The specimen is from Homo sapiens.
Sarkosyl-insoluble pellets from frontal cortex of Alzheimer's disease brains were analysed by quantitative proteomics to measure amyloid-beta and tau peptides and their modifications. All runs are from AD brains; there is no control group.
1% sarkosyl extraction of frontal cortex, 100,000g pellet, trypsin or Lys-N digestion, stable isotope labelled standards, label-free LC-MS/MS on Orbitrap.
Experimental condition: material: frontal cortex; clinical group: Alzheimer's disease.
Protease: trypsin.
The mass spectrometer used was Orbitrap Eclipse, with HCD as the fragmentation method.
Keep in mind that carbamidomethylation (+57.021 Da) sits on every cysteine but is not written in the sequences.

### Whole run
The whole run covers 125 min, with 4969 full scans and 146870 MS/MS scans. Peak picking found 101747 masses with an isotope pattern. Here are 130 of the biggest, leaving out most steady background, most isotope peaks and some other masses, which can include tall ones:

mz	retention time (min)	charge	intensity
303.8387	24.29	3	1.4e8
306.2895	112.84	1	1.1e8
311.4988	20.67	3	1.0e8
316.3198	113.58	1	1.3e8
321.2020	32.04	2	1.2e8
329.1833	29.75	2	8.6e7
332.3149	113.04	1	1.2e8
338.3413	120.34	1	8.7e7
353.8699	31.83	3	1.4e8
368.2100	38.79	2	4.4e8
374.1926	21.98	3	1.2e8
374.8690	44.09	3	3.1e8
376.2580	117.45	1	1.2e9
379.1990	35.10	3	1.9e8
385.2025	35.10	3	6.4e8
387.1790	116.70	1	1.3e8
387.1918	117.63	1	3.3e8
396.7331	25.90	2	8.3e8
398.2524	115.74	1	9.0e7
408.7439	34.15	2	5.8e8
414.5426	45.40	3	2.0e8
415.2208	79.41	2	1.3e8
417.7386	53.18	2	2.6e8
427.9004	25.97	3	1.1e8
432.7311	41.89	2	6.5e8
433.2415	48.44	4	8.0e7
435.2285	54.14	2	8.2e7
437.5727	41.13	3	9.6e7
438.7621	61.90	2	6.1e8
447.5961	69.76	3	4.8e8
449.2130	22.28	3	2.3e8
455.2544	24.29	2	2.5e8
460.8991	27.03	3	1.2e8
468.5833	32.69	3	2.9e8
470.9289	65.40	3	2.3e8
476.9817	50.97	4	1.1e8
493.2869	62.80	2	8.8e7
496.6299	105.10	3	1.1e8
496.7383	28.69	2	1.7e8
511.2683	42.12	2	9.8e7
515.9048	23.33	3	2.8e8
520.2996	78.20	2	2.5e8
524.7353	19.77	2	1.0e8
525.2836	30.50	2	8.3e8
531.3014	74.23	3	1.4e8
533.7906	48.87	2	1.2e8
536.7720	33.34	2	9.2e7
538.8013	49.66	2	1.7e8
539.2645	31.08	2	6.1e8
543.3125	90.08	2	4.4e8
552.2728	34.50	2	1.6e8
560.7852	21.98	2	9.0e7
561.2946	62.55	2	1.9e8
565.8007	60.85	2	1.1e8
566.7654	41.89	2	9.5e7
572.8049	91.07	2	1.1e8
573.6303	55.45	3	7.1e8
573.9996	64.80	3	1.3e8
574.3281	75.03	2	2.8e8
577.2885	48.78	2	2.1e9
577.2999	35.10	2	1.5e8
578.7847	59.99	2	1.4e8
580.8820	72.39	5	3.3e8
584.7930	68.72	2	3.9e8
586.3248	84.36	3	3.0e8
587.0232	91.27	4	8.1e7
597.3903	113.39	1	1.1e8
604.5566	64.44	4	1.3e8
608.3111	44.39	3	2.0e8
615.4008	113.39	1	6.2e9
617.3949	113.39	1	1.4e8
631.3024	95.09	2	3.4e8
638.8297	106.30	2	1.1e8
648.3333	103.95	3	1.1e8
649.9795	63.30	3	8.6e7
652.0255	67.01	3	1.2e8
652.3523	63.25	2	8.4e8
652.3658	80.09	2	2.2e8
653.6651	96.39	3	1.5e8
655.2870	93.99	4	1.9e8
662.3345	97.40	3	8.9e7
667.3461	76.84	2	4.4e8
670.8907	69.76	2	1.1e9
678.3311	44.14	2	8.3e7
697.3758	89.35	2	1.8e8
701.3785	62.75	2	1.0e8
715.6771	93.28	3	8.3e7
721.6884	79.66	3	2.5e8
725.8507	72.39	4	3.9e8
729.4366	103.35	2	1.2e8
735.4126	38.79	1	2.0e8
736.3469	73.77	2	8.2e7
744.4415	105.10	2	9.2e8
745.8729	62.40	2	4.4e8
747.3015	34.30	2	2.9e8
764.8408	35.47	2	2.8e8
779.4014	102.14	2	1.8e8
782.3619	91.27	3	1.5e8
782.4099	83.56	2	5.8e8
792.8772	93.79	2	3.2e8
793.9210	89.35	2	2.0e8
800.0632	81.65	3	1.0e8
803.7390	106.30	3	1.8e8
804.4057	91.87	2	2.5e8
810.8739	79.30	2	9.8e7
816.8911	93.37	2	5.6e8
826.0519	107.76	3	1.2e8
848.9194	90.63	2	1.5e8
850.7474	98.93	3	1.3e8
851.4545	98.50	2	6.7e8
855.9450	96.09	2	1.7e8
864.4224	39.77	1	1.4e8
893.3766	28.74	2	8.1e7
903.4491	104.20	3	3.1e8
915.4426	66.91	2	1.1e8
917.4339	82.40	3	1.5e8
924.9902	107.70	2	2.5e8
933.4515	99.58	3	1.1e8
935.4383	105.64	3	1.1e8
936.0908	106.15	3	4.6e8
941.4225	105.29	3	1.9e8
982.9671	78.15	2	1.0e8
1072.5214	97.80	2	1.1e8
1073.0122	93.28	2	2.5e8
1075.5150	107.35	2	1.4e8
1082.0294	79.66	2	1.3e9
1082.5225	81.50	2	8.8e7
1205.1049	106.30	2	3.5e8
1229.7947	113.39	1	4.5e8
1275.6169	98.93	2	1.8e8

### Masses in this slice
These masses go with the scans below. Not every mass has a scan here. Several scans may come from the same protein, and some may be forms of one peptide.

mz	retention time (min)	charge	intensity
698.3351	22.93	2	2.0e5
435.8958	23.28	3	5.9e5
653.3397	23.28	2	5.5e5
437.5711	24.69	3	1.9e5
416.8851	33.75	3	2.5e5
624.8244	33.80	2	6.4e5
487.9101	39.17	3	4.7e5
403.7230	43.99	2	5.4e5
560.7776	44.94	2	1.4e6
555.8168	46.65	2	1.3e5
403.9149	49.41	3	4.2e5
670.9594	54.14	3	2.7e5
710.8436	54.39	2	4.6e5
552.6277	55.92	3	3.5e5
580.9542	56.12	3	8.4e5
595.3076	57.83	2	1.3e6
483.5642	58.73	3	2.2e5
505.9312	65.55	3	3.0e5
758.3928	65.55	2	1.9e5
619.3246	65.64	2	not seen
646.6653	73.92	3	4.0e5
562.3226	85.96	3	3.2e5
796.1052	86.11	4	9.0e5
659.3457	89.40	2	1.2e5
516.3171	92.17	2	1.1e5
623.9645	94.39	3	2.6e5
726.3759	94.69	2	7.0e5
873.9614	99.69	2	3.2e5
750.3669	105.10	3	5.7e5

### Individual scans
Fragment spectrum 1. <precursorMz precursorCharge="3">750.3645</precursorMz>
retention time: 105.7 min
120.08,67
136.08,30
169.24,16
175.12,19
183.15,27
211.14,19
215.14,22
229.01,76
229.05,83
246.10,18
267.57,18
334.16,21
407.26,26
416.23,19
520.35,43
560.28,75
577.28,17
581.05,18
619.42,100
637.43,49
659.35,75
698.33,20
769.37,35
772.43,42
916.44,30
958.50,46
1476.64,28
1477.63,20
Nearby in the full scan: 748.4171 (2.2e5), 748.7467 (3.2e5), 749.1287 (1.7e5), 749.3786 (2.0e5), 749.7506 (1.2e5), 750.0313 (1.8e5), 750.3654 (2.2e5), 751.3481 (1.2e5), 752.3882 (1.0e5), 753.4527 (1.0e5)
Fragment assignments:
560.28 y6
659.35 y7
120.08 immonium F
958.50 y10
772.43 y8
769.37 b7
916.44 b8
1476.64 b13
215.14 int TL
698.33 b6
175.12 y1
416.23 y4
Best match: HDFLGQAFCTLGEIVGSPGSR selected as M+1
Certainty: 90%
From: Copine-5 (CPNE5, Q9HCH3)

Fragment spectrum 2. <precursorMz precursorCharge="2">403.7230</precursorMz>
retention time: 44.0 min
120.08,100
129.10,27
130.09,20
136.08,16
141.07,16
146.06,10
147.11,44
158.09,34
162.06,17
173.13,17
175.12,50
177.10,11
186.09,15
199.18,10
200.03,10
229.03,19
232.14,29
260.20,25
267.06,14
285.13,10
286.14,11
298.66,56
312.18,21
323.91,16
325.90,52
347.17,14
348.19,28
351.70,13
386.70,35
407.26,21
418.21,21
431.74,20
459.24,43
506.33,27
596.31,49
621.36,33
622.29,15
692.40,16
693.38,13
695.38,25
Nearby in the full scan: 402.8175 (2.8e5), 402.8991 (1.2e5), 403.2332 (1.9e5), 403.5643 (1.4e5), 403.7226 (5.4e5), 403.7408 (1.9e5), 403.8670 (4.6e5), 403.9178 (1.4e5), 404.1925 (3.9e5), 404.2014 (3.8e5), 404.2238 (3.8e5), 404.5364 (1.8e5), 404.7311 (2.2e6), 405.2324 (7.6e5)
Fragment assignments:
120.08 immonium F
147.11 y1
158.09 a2
621.36 y5
129.10 y1-18
506.33 y4
260.20 y2
407.26 y3
130.09 y1-17
692.40 y6
186.09 b2
286.14 int ADV
Best match: NADVFLK
Certainty: 99%
From: Triple functional domain protein (TRIO, O75962)

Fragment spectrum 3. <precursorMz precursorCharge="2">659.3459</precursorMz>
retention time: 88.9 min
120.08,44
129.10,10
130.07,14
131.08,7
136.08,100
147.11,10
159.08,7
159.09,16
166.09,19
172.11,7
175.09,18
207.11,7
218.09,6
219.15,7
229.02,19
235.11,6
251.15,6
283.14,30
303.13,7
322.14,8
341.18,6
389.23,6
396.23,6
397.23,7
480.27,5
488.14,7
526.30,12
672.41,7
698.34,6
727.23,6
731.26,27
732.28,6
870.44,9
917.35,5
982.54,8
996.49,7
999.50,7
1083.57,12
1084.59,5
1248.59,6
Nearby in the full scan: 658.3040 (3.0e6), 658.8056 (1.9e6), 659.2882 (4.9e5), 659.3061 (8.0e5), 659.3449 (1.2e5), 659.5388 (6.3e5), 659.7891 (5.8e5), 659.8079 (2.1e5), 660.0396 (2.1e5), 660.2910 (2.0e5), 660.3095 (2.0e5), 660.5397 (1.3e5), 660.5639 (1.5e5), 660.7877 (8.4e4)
Fragment assignments:
136.08 immonium Y
120.08 immonium F
1083.57 y9
982.54 y8
207.11 a2
672.41 y6
235.11 b2
Best match: YATYFDVAVLR
Certainty: 90%
From: Protein unc-80 homolog (UNC80, Q8N2C7)
Another precursor seems to contribute: KPDCDDWESGLNAM(ox)ECALHLEK (4+), giving y1 147.11, b3 341.18, y4 526.30, b6 731.26, y8 999.50

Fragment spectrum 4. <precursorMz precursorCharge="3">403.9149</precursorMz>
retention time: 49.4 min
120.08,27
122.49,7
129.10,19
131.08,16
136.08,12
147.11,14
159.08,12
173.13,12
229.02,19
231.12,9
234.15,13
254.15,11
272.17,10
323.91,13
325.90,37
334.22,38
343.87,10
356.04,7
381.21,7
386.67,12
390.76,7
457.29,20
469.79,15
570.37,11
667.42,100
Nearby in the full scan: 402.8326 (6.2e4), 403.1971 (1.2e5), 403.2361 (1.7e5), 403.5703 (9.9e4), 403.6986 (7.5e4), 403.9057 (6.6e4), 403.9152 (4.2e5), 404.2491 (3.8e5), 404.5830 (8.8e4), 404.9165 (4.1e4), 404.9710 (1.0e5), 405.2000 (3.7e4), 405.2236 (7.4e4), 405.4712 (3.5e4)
Fragment assignments:
667.42 y6
334.22 y6^2
457.29 y4
131.08 a2
469.79 b10^2
159.08 b2
254.15 b3-18
570.37 y5
272.17 b3
390.76 y7^2
Best match: ASLGTLPLGKPR
Certainty: 99%
From: Triple functional domain protein (TRIO, O75962)

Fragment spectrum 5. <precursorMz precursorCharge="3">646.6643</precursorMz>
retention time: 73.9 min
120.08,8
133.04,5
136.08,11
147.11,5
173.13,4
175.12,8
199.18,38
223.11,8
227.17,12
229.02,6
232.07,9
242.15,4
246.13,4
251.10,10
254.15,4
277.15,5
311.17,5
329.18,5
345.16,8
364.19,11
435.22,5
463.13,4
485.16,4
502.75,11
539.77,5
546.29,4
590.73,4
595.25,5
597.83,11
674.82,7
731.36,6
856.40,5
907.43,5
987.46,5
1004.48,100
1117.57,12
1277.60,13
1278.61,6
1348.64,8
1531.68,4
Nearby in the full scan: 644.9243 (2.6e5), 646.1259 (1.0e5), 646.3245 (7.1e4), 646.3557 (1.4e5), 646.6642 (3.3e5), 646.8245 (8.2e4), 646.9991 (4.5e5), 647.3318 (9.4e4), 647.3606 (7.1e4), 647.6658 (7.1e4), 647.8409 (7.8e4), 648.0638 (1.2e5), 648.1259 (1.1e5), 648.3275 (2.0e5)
Fragment assignments:
1004.48 y8
199.18 a2
1277.60 y10
227.17 b2
1117.57 y9
136.08 immonium Y
502.75 y8^2
364.19 int ISY
251.10 int SY
232.07 int AC
345.16 int LAC
1348.64 y11
223.11 int SY-28
175.12 y1
674.82 y11^2
731.36 y12^2
133.04 immonium C(cam)
277.15 int YL
907.43 y7
435.22 int SYLA
856.40 y14^2
Best match: LISYLACIPSEEVCKR
Certainty: 99%
From: Triple functional domain protein (TRIO, O75962)

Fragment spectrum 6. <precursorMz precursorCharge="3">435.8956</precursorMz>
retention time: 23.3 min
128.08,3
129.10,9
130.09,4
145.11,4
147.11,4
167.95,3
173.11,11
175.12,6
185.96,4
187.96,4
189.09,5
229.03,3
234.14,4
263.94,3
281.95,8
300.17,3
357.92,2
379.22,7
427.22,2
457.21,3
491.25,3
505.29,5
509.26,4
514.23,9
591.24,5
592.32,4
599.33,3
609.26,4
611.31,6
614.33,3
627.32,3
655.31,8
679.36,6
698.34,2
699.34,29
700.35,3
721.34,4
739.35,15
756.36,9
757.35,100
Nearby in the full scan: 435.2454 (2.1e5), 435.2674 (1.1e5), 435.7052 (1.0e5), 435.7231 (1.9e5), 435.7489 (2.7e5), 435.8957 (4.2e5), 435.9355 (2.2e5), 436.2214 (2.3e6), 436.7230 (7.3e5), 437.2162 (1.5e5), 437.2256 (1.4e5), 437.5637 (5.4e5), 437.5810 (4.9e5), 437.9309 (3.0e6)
Fragment assignments:
129.10 y1-18
514.23 b5
679.36 y7
505.29 y5
130.09 y1-17
234.14 y2
147.11 y1
592.32 y6
627.32 b6
457.21 b4
Best match: GRNEGLSSGTLSK
Certainty: 90%
From: Triple functional domain protein (TRIO, O75962)

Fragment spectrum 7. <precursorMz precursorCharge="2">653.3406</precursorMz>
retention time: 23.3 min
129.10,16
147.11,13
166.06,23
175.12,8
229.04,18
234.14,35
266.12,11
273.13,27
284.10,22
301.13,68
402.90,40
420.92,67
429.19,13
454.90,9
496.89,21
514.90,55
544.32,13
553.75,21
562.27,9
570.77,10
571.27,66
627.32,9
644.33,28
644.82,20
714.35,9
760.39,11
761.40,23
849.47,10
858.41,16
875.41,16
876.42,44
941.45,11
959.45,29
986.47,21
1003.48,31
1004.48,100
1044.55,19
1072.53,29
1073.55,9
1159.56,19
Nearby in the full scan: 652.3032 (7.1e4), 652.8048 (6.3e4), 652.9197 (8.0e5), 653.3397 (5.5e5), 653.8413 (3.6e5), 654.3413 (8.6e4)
The same neutral mass as scan 6, at another charge and at about the same time. Recurring here: that scan's b6, y1 and y2.
Fragment assignments:
571.27 b12-18^2
234.14 y2
959.45 b10
1072.53 b11
644.33 prec-18^2
644.82 prec-17^2
1159.56 b12
1044.55 a11
129.10 y1-18
858.41 b9
147.11 y1
941.45 b10-18
849.47 y9
714.35 b7
627.32 b6
Best match: GRNEGLSSGTLSK
Certainty: 99%
From: Triple functional domain protein (TRIO, O75962)

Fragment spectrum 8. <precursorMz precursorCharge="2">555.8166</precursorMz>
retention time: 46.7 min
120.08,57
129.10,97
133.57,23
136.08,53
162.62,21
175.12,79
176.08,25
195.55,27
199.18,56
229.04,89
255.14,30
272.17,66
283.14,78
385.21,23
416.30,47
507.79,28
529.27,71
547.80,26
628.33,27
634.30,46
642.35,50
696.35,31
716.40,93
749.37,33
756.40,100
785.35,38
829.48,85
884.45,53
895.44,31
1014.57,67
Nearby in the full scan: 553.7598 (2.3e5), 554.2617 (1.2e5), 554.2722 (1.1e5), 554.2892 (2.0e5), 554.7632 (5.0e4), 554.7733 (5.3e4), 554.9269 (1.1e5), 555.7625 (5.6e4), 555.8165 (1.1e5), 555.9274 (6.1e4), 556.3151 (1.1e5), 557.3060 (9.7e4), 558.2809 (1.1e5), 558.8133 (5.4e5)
Fragment assignments:
756.40 y7
175.12 y1
529.27 y5
272.17 y2
199.18 a2
884.45 y8
642.35 y6
255.14 y2-17
Best match: ILQNLAGEPR
Certainty: 99%
From: Protein unc-80 homolog (UNC80, Q8N2C7)

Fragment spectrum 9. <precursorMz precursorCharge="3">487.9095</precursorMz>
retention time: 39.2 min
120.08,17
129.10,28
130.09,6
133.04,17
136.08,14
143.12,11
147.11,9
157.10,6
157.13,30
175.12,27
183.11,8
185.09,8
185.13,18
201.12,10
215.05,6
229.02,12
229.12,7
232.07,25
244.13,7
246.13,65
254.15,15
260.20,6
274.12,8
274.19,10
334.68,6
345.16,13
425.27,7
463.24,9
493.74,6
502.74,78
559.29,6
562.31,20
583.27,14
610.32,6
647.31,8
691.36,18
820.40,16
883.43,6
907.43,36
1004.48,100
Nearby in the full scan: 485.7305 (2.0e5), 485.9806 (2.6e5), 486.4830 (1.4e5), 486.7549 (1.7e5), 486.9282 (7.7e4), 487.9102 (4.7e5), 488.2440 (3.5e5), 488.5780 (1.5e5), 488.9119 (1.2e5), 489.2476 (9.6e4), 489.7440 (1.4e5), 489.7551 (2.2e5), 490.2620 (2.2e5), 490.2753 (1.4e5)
Against scan 5, the neutral mass is about 476.26 Da lighter. Recurring here: that scan's y1, y7, y8 and y8^2.
Fragment assignments:
1004.48 y8
502.74 y8^2
246.13 int CI-28
907.43 y7
157.13 a2
175.12 y1
232.07 int AC
562.31 y4
691.36 y5
185.13 b2
133.04 immonium C(cam)
820.40 y6
345.16 b3
201.12 int EV-28
463.24 y3
274.12 int CI
185.09 int PS
229.12 int EV
559.29 y9^2
493.74 y8-18^2
157.10 int PS-28
Best match: LACIPSEEVCKR
Certainty: 99%
From: Triple functional domain protein (TRIO, O75962)

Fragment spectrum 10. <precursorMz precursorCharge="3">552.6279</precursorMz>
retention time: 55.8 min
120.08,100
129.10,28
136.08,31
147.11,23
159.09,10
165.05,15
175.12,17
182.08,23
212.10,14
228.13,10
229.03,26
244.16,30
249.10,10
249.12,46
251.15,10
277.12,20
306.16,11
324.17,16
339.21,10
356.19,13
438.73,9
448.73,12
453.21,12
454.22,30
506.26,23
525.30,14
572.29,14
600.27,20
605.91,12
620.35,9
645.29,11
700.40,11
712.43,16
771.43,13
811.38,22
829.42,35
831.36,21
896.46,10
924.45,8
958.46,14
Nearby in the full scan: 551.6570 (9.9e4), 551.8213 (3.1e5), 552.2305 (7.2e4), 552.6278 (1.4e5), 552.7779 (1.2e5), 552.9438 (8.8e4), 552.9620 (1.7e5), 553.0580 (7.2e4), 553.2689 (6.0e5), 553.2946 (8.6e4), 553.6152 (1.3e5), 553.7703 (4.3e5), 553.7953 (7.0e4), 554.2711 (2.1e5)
Fragment assignments:
244.16 y2
129.10 y1-18
147.11 y1
831.36 b9
712.43 y6
645.29 b7
Best match: KNSGSGNADLQNLLPK
Certainty: 90%
From: Triple functional domain protein (TRIO, O75962)

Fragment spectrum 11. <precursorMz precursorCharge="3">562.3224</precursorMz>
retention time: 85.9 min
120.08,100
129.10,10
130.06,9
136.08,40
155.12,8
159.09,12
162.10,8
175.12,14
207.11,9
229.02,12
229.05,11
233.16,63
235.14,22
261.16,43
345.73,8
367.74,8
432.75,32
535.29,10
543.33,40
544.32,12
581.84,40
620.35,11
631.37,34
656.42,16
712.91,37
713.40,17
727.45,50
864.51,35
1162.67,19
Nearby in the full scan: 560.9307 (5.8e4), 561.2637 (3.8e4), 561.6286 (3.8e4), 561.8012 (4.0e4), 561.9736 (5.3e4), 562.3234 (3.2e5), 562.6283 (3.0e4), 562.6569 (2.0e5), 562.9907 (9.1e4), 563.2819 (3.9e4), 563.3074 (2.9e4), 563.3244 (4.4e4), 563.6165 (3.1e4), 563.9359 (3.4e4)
Fragment assignments:
120.08 immonium F
233.16 a2
727.45 y7
261.16 b2
543.33 y5
581.84 y12^2
136.08 immonium Y
712.91 y14^2
864.51 y8
631.37 y13^2
432.75 y8^2
1162.67 y12
656.42 y6
175.12 y1
544.32 y11-18^2
620.35 b12^2
Best match: FLYVGGALHALPTGLR
Certainty: 99%
From: Protoporphyrinogen oxidase (PPOX, P50336)

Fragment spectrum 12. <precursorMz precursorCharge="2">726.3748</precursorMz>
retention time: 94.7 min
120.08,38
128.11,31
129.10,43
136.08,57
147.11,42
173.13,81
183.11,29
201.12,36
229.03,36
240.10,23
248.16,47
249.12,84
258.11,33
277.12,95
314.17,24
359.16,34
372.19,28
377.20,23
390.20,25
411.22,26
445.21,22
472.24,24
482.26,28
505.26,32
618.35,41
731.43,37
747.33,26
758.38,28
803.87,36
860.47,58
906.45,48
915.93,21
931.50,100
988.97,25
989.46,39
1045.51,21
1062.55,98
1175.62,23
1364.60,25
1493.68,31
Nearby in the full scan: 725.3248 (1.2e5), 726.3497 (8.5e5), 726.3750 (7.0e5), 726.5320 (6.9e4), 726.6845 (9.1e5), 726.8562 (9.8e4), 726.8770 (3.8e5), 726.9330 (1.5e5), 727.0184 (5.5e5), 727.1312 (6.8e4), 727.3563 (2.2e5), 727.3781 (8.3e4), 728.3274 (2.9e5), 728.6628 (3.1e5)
Fragment assignments:
931.50 y8
1062.55 y9
277.12 b2
249.12 a2
860.47 y7
129.10 y1-18
147.11 y1
618.35 y5
120.08 immonium F
731.43 y6
359.16 int QTE
505.26 y4
372.19 b3-18
390.20 b3
472.24 int LQTE
314.17 int AEL
1175.62 y10
377.20 y3
445.21 int IMAE
1045.51 y9-17
Best match: EFIMAELLQTEK
Certainty: 50%
Lower-ranked matches: EFIMAELIQTEK [50%]
I/L variants: identical fragment masses.
From: Triple functional domain protein (TRIO, O75962) (or a close relative)

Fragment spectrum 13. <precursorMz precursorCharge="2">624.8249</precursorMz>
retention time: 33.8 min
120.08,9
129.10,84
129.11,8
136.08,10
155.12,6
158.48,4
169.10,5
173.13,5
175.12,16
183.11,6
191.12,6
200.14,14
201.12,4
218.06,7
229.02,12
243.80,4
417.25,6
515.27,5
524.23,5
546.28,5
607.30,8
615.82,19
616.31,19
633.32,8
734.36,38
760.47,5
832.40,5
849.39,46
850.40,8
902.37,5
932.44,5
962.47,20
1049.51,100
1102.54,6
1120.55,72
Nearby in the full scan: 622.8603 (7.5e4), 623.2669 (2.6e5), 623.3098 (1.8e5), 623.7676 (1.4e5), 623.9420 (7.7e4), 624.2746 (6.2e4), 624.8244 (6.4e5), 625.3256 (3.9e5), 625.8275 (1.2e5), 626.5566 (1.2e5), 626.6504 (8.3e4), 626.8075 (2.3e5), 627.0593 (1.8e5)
Fragment assignments:
1049.51 y9
1120.55 y10
849.39 y7
734.36 y6
962.47 y8
615.82 prec-18^2
616.31 prec-17^2
175.12 y1
200.14 b2
129.11 immonium R
633.32 y5
1102.54 y10-18
417.25 y3
183.11 b2-17
546.28 y4
173.13 int SL-28
515.27 b5
832.40 b8
201.12 int SL
Best match: KASLDTSELER
Certainty: 99%
From: Triple functional domain protein (TRIO, O75962)

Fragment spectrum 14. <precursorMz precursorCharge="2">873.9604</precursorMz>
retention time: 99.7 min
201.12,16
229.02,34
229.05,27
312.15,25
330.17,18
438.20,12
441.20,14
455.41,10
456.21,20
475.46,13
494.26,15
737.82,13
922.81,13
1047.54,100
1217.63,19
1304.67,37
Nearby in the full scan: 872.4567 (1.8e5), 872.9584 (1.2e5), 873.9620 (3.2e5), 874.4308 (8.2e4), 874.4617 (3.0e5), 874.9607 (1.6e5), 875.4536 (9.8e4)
Fragment assignments:
1047.54 y9
1304.67 y12
312.15 b3-18
1217.63 y11
330.17 b3
201.12 b2
494.26 y4
441.20 int PLDD
Best match: LSEISGIPLDDIEFAK
Certainty: 90%
From: Ubiquitin carboxyl-terminal hydrolase 47 (USP47, Q96K76)

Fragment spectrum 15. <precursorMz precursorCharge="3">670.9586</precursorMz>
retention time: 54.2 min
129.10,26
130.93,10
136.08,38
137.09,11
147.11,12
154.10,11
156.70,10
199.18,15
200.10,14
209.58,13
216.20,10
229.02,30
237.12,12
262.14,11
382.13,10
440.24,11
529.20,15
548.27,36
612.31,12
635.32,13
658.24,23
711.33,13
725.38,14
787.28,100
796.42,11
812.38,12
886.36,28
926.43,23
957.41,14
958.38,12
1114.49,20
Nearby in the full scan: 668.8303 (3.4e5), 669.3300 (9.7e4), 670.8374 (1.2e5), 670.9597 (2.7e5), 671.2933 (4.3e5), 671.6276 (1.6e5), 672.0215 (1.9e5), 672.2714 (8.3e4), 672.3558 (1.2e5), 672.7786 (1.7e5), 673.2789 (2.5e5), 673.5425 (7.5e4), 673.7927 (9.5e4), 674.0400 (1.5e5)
Fragment assignments:
787.28 b6
136.08 immonium Y
548.27 y5
886.36 b7
129.10 y1-18
658.24 b5
926.43 y8
529.20 b4
200.10 int AQ
957.41 b8
711.33 y6
147.11 y1
812.38 y7
262.14 y2
382.13 b3
Best match: HEDFEEVAQNTYTNADK
Certainty: 99%
From: Triple functional domain protein (TRIO, O75962)

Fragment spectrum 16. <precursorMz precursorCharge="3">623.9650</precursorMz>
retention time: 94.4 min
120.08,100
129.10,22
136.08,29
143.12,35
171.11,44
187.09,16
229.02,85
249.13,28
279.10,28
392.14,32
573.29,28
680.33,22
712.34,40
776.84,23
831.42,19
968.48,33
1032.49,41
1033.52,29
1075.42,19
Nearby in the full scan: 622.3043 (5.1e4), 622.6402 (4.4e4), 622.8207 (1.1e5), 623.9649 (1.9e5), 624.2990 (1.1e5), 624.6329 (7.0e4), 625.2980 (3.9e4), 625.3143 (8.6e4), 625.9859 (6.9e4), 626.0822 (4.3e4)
Fragment assignments:
120.08 immonium F
171.11 b2
1032.49 y9
712.34 y12^2
143.12 a2
136.08 immonium Y
573.29 y10^2
279.10 int DY
831.42 y7
Best match: VAFEDYISNATHM(ox)LSR
Certainty: 90%
From: Triple functional domain protein (TRIO, O75962)

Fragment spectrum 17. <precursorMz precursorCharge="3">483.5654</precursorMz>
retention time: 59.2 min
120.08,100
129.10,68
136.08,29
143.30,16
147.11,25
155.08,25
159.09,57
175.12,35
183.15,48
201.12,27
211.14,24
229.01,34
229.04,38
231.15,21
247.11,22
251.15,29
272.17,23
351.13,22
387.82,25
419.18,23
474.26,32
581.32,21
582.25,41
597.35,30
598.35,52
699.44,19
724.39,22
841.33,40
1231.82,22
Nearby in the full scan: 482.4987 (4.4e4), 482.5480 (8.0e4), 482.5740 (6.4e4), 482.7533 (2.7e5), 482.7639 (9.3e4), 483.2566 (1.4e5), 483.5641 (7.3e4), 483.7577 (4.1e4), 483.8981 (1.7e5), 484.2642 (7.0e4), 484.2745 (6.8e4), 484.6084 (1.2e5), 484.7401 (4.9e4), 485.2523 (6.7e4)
Fragment assignments: no assignments
Best match: unassigned

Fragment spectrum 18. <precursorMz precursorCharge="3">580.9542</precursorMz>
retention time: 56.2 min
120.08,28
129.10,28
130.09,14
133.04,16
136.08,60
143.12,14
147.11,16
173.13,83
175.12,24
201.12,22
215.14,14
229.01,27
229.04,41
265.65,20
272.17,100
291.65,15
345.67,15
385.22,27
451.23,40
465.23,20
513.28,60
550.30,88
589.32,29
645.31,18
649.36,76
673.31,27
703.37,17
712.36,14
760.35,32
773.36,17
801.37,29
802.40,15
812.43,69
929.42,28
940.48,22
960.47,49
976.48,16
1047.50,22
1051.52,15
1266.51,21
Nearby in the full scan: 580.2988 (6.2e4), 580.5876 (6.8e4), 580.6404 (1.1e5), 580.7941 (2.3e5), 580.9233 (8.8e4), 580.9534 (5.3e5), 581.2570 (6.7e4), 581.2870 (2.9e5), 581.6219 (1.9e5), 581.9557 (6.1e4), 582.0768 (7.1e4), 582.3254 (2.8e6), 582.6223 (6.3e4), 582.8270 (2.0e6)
Fragment assignments:
550.30 y4
649.36 y5
812.43 y6
136.08 immonium Y
513.28 b4
451.23 y3
801.37 b6
929.42 b7
120.08 immonium F
385.22 b3
673.31 b5
175.12 y1
940.48 y7
645.31 a5
133.04 immonium C(cam)
1051.52 y8-17
Best match: RLDQCQQYVVFER
Certainty: 99%
From: Triple functional domain protein (TRIO, O75962) (or a close relative)

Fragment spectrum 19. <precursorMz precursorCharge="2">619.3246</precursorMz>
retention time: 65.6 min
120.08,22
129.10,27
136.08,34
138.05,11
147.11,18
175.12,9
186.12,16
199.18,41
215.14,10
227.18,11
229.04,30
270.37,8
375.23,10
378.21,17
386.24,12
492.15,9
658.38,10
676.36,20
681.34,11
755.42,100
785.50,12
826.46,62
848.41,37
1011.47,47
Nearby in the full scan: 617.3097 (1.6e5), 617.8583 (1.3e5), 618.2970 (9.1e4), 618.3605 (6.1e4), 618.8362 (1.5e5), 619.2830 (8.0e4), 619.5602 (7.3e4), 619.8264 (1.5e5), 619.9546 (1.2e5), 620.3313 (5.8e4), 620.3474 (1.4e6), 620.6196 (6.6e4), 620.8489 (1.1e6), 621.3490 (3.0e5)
Fragment assignments:
1011.47 y9
199.18 a2
848.41 y8
136.08 immonium Y
676.36 y6
227.18 b2
375.23 y3
175.12 y1
Best match: LLYGDSVDSLR
Certainty: 99%
From: Protein unc-80 homolog (UNC80, Q8N2C7)

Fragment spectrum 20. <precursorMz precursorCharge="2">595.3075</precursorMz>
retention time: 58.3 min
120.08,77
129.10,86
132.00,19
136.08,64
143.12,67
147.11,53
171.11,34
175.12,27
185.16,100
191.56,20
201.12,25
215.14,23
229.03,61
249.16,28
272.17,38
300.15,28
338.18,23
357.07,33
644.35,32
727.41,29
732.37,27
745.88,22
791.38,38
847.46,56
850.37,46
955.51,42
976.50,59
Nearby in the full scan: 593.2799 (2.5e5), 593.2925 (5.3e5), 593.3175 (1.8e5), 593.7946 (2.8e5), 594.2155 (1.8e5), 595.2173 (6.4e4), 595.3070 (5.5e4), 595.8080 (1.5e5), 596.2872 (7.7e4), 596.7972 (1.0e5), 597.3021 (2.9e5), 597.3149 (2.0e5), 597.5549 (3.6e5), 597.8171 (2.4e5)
Fragment assignments:
143.12 a2
955.51 y8-64
791.38 y6
272.17 y2
171.11 b2
644.35 y5
300.15 b3
175.12 y1
Best match: AVEVM(ox)CIVPR
Certainty: 99%
From: Triple functional domain protein (TRIO, O75962)

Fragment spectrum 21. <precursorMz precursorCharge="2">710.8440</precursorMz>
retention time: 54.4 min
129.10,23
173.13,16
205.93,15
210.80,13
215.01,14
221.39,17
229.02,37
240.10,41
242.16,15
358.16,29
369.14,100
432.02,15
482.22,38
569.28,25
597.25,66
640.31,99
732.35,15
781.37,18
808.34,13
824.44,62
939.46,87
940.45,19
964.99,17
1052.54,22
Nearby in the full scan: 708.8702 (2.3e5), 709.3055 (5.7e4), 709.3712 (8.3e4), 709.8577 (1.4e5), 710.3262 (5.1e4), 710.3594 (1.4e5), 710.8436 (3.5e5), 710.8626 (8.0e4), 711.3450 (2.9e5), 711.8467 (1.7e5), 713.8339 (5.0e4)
Fragment assignments:
369.14 b3
640.31 y5
939.46 y8
597.25 b5
824.44 y7
240.10 b2
482.22 b4
358.16 int ELD
569.28 y4
1052.54 y9
781.37 b7
Best match: (pyro)-QQELDLAAEQHR
Certainty: 99%
From: Triple functional domain protein (TRIO, O75962)

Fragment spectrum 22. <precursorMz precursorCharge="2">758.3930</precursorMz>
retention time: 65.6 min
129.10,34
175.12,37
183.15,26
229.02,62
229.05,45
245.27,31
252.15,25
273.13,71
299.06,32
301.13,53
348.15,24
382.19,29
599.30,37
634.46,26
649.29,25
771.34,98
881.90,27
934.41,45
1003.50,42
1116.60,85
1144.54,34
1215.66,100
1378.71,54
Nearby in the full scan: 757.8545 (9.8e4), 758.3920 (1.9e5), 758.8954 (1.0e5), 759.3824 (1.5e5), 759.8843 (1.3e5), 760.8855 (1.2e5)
Fragment assignments:
1215.66 y10
1116.60 y9
273.13 a2
1378.71 y11
301.13 b2
1003.50 y8
175.12 y1
382.19 b3-18
Best match: HYVLQELVETER
Certainty: 90%
From: Triple functional domain protein (TRIO, O75962)

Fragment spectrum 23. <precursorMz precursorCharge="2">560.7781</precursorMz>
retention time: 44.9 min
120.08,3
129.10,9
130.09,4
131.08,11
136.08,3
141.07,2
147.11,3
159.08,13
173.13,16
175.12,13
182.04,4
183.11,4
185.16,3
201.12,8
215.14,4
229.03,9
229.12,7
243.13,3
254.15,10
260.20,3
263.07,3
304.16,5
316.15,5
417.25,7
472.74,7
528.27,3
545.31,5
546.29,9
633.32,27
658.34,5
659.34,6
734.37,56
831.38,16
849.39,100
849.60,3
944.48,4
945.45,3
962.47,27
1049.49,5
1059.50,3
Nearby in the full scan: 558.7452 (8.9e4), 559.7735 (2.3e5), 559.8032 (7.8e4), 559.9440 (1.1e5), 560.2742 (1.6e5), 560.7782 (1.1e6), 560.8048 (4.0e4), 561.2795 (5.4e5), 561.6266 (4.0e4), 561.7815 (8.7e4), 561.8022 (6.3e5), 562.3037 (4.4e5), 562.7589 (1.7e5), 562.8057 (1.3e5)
Against scan 13, the neutral mass is about 128.09 Da lighter. Recurring here: scan 13's y1, y3, y4, y5, y6, y7 and y8.
Fragment assignments:
849.39 y7
734.37 y6
633.32 y5
962.47 y8
173.13 int SL-28
831.38 y7-18
175.12 y1
159.08 b2
131.08 a2
254.15 b3-18
546.29 y4
201.12 int SL
472.74 y8-18^2
417.25 y3
229.12 int LD
316.15 int SLD
304.16 y2
944.48 y8-18
183.11 int SL-18
215.14 int EL-28
528.27 y4-18
945.45 y8-17
243.13 int EL
141.07 b2-18
Best match: ASLDTSELER
Certainty: 99%
From: Triple functional domain protein (TRIO, O75962)

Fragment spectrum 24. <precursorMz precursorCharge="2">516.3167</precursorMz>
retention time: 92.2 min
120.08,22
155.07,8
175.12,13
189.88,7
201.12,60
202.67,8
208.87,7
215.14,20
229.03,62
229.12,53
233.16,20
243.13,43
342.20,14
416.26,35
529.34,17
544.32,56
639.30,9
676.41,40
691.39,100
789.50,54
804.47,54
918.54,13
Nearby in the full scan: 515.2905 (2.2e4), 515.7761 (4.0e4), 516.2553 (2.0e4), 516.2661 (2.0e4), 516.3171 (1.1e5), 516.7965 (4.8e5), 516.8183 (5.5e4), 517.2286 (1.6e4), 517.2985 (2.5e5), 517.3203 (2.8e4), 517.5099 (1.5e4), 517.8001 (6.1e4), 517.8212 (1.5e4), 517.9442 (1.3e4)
Fragment assignments:
789.50 y6
243.13 b2
676.41 y5
416.26 y3
120.08 immonium F
215.14 a2
529.34 y4
175.12 y1
918.54 y7
Best match: LELFLQLR
Certainty: 99%
From: Triple functional domain protein (TRIO, O75962)
Another precursor seems to contribute: DLLFQALGR (2+), giving b2 229.12, b3 342.20, y5 544.32, y6 691.39, y7 804.47

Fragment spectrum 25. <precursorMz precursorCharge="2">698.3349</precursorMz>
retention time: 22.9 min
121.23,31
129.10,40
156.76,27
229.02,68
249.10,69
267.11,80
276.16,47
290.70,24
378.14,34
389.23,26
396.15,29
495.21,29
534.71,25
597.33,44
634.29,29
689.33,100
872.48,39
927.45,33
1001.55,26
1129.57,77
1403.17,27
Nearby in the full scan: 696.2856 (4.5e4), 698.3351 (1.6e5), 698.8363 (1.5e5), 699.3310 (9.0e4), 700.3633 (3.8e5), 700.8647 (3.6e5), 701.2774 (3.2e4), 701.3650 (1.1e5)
Fragment assignments:
689.33 prec-18^2
267.11 b2
1129.57 y9
249.10 b2-18
276.16 y2
597.33 y5
129.10 y1-18
378.14 b3-18
495.21 b8-18^2
396.15 b3
389.23 y3
Best match: EHEQFQHAIEK
Certainty: 99%
From: Triple functional domain protein (TRIO, O75962)

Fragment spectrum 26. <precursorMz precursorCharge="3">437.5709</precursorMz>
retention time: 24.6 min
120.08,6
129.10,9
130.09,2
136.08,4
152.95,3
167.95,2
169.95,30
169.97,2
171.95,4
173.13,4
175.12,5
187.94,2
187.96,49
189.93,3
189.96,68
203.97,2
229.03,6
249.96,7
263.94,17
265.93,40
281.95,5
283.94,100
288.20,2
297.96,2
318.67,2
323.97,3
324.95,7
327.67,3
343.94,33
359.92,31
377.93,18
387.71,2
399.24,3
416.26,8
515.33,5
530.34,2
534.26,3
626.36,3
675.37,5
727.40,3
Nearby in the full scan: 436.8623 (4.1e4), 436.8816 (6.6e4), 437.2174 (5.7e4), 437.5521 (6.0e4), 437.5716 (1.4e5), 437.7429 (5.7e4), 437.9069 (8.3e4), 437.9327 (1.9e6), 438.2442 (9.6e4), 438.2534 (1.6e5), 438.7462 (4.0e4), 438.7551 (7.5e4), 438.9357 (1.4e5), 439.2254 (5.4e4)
Fragment assignments:
416.26 y3
175.12 y1
675.37 y5
515.33 y4
399.24 y3-17
288.20 y2
Best match: KHLEQCVQLR
Certainty: 90%
From: Triple functional domain protein (TRIO, O75962)

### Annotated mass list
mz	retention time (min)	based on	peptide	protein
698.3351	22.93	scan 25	EHEQFQHAIEK	TRIO
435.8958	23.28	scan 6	GRNEGLSSGTLSK	TRIO
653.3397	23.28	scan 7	GRNEGLSSGTLSK	TRIO
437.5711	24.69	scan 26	KHLEQCVQLR	TRIO
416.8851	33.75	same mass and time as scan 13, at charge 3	KASLDTSELER	TRIO
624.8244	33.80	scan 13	KASLDTSELER	TRIO
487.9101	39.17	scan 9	LACIPSEEVCKR	TRIO
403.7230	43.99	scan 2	NADVFLK	TRIO
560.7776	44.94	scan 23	ASLDTSELER	TRIO
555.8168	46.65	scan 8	ILQNLAGEPR	UNC80
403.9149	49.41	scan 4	ASLGTLPLGKPR	TRIO
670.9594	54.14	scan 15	HEDFEEVAQNTYTNADK	TRIO
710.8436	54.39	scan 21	(pyro)-QQELDLAAEQHR	TRIO
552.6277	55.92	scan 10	KNSGSGNADLQNLLPK	TRIO
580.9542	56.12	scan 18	RLDQCQQYVVFER	TRIO (or a close relative)
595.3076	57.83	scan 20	AVEVM(ox)CIVPR	TRIO
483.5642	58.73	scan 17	not assigned	-
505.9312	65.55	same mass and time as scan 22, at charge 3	HYVLQELVETER	TRIO
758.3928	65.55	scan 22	HYVLQELVETER	TRIO
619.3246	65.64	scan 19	LLYGDSVDSLR	UNC80
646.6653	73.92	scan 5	LISYLACIPSEEVCKR	TRIO
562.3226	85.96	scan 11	FLYVGGALHALPTGLR	PPOX
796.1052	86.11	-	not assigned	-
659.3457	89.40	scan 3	YATYFDVAVLR	UNC80
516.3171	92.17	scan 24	LELFLQLR	TRIO
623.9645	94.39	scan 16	VAFEDYISNATHM(ox)LSR	TRIO
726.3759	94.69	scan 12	EFIMAELLQTEK (I or L uncertain)	TRIO (or a close relative)
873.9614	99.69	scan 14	LSEISGIPLDDIEFAK	USP47
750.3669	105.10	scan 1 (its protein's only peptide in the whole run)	HDFLGQAFCTLGEIVGSPGSR selected as M+1	CPNE5 (rests on one peptide)

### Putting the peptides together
- Scans 2, 4, 5, 6, 7, 9, 10, 12, 13, 15, 16, 18, 20, 21, 22, 23, 24, 25 and 26: 18 peptides of Triple functional domain protein (TRIO, O75962). These scans cover residues 107-122, 218-233, 295-310, 610-626, 782-789, 889-910, 949-959, 1080-1086, 1133-1145, 1294-1305, 1834-1846, 1971-1982, 2120-2140 and 2439-2450 of its 3097 residues. 2 of the peptides could also come from a close relative.
- Scans 3, 8 and 19: 3 peptides of Protein unc-80 homolog (UNC80, Q8N2C7). These scans cover residues 326-336, 1501-1511 and 2513-2522 of its 3258 residues.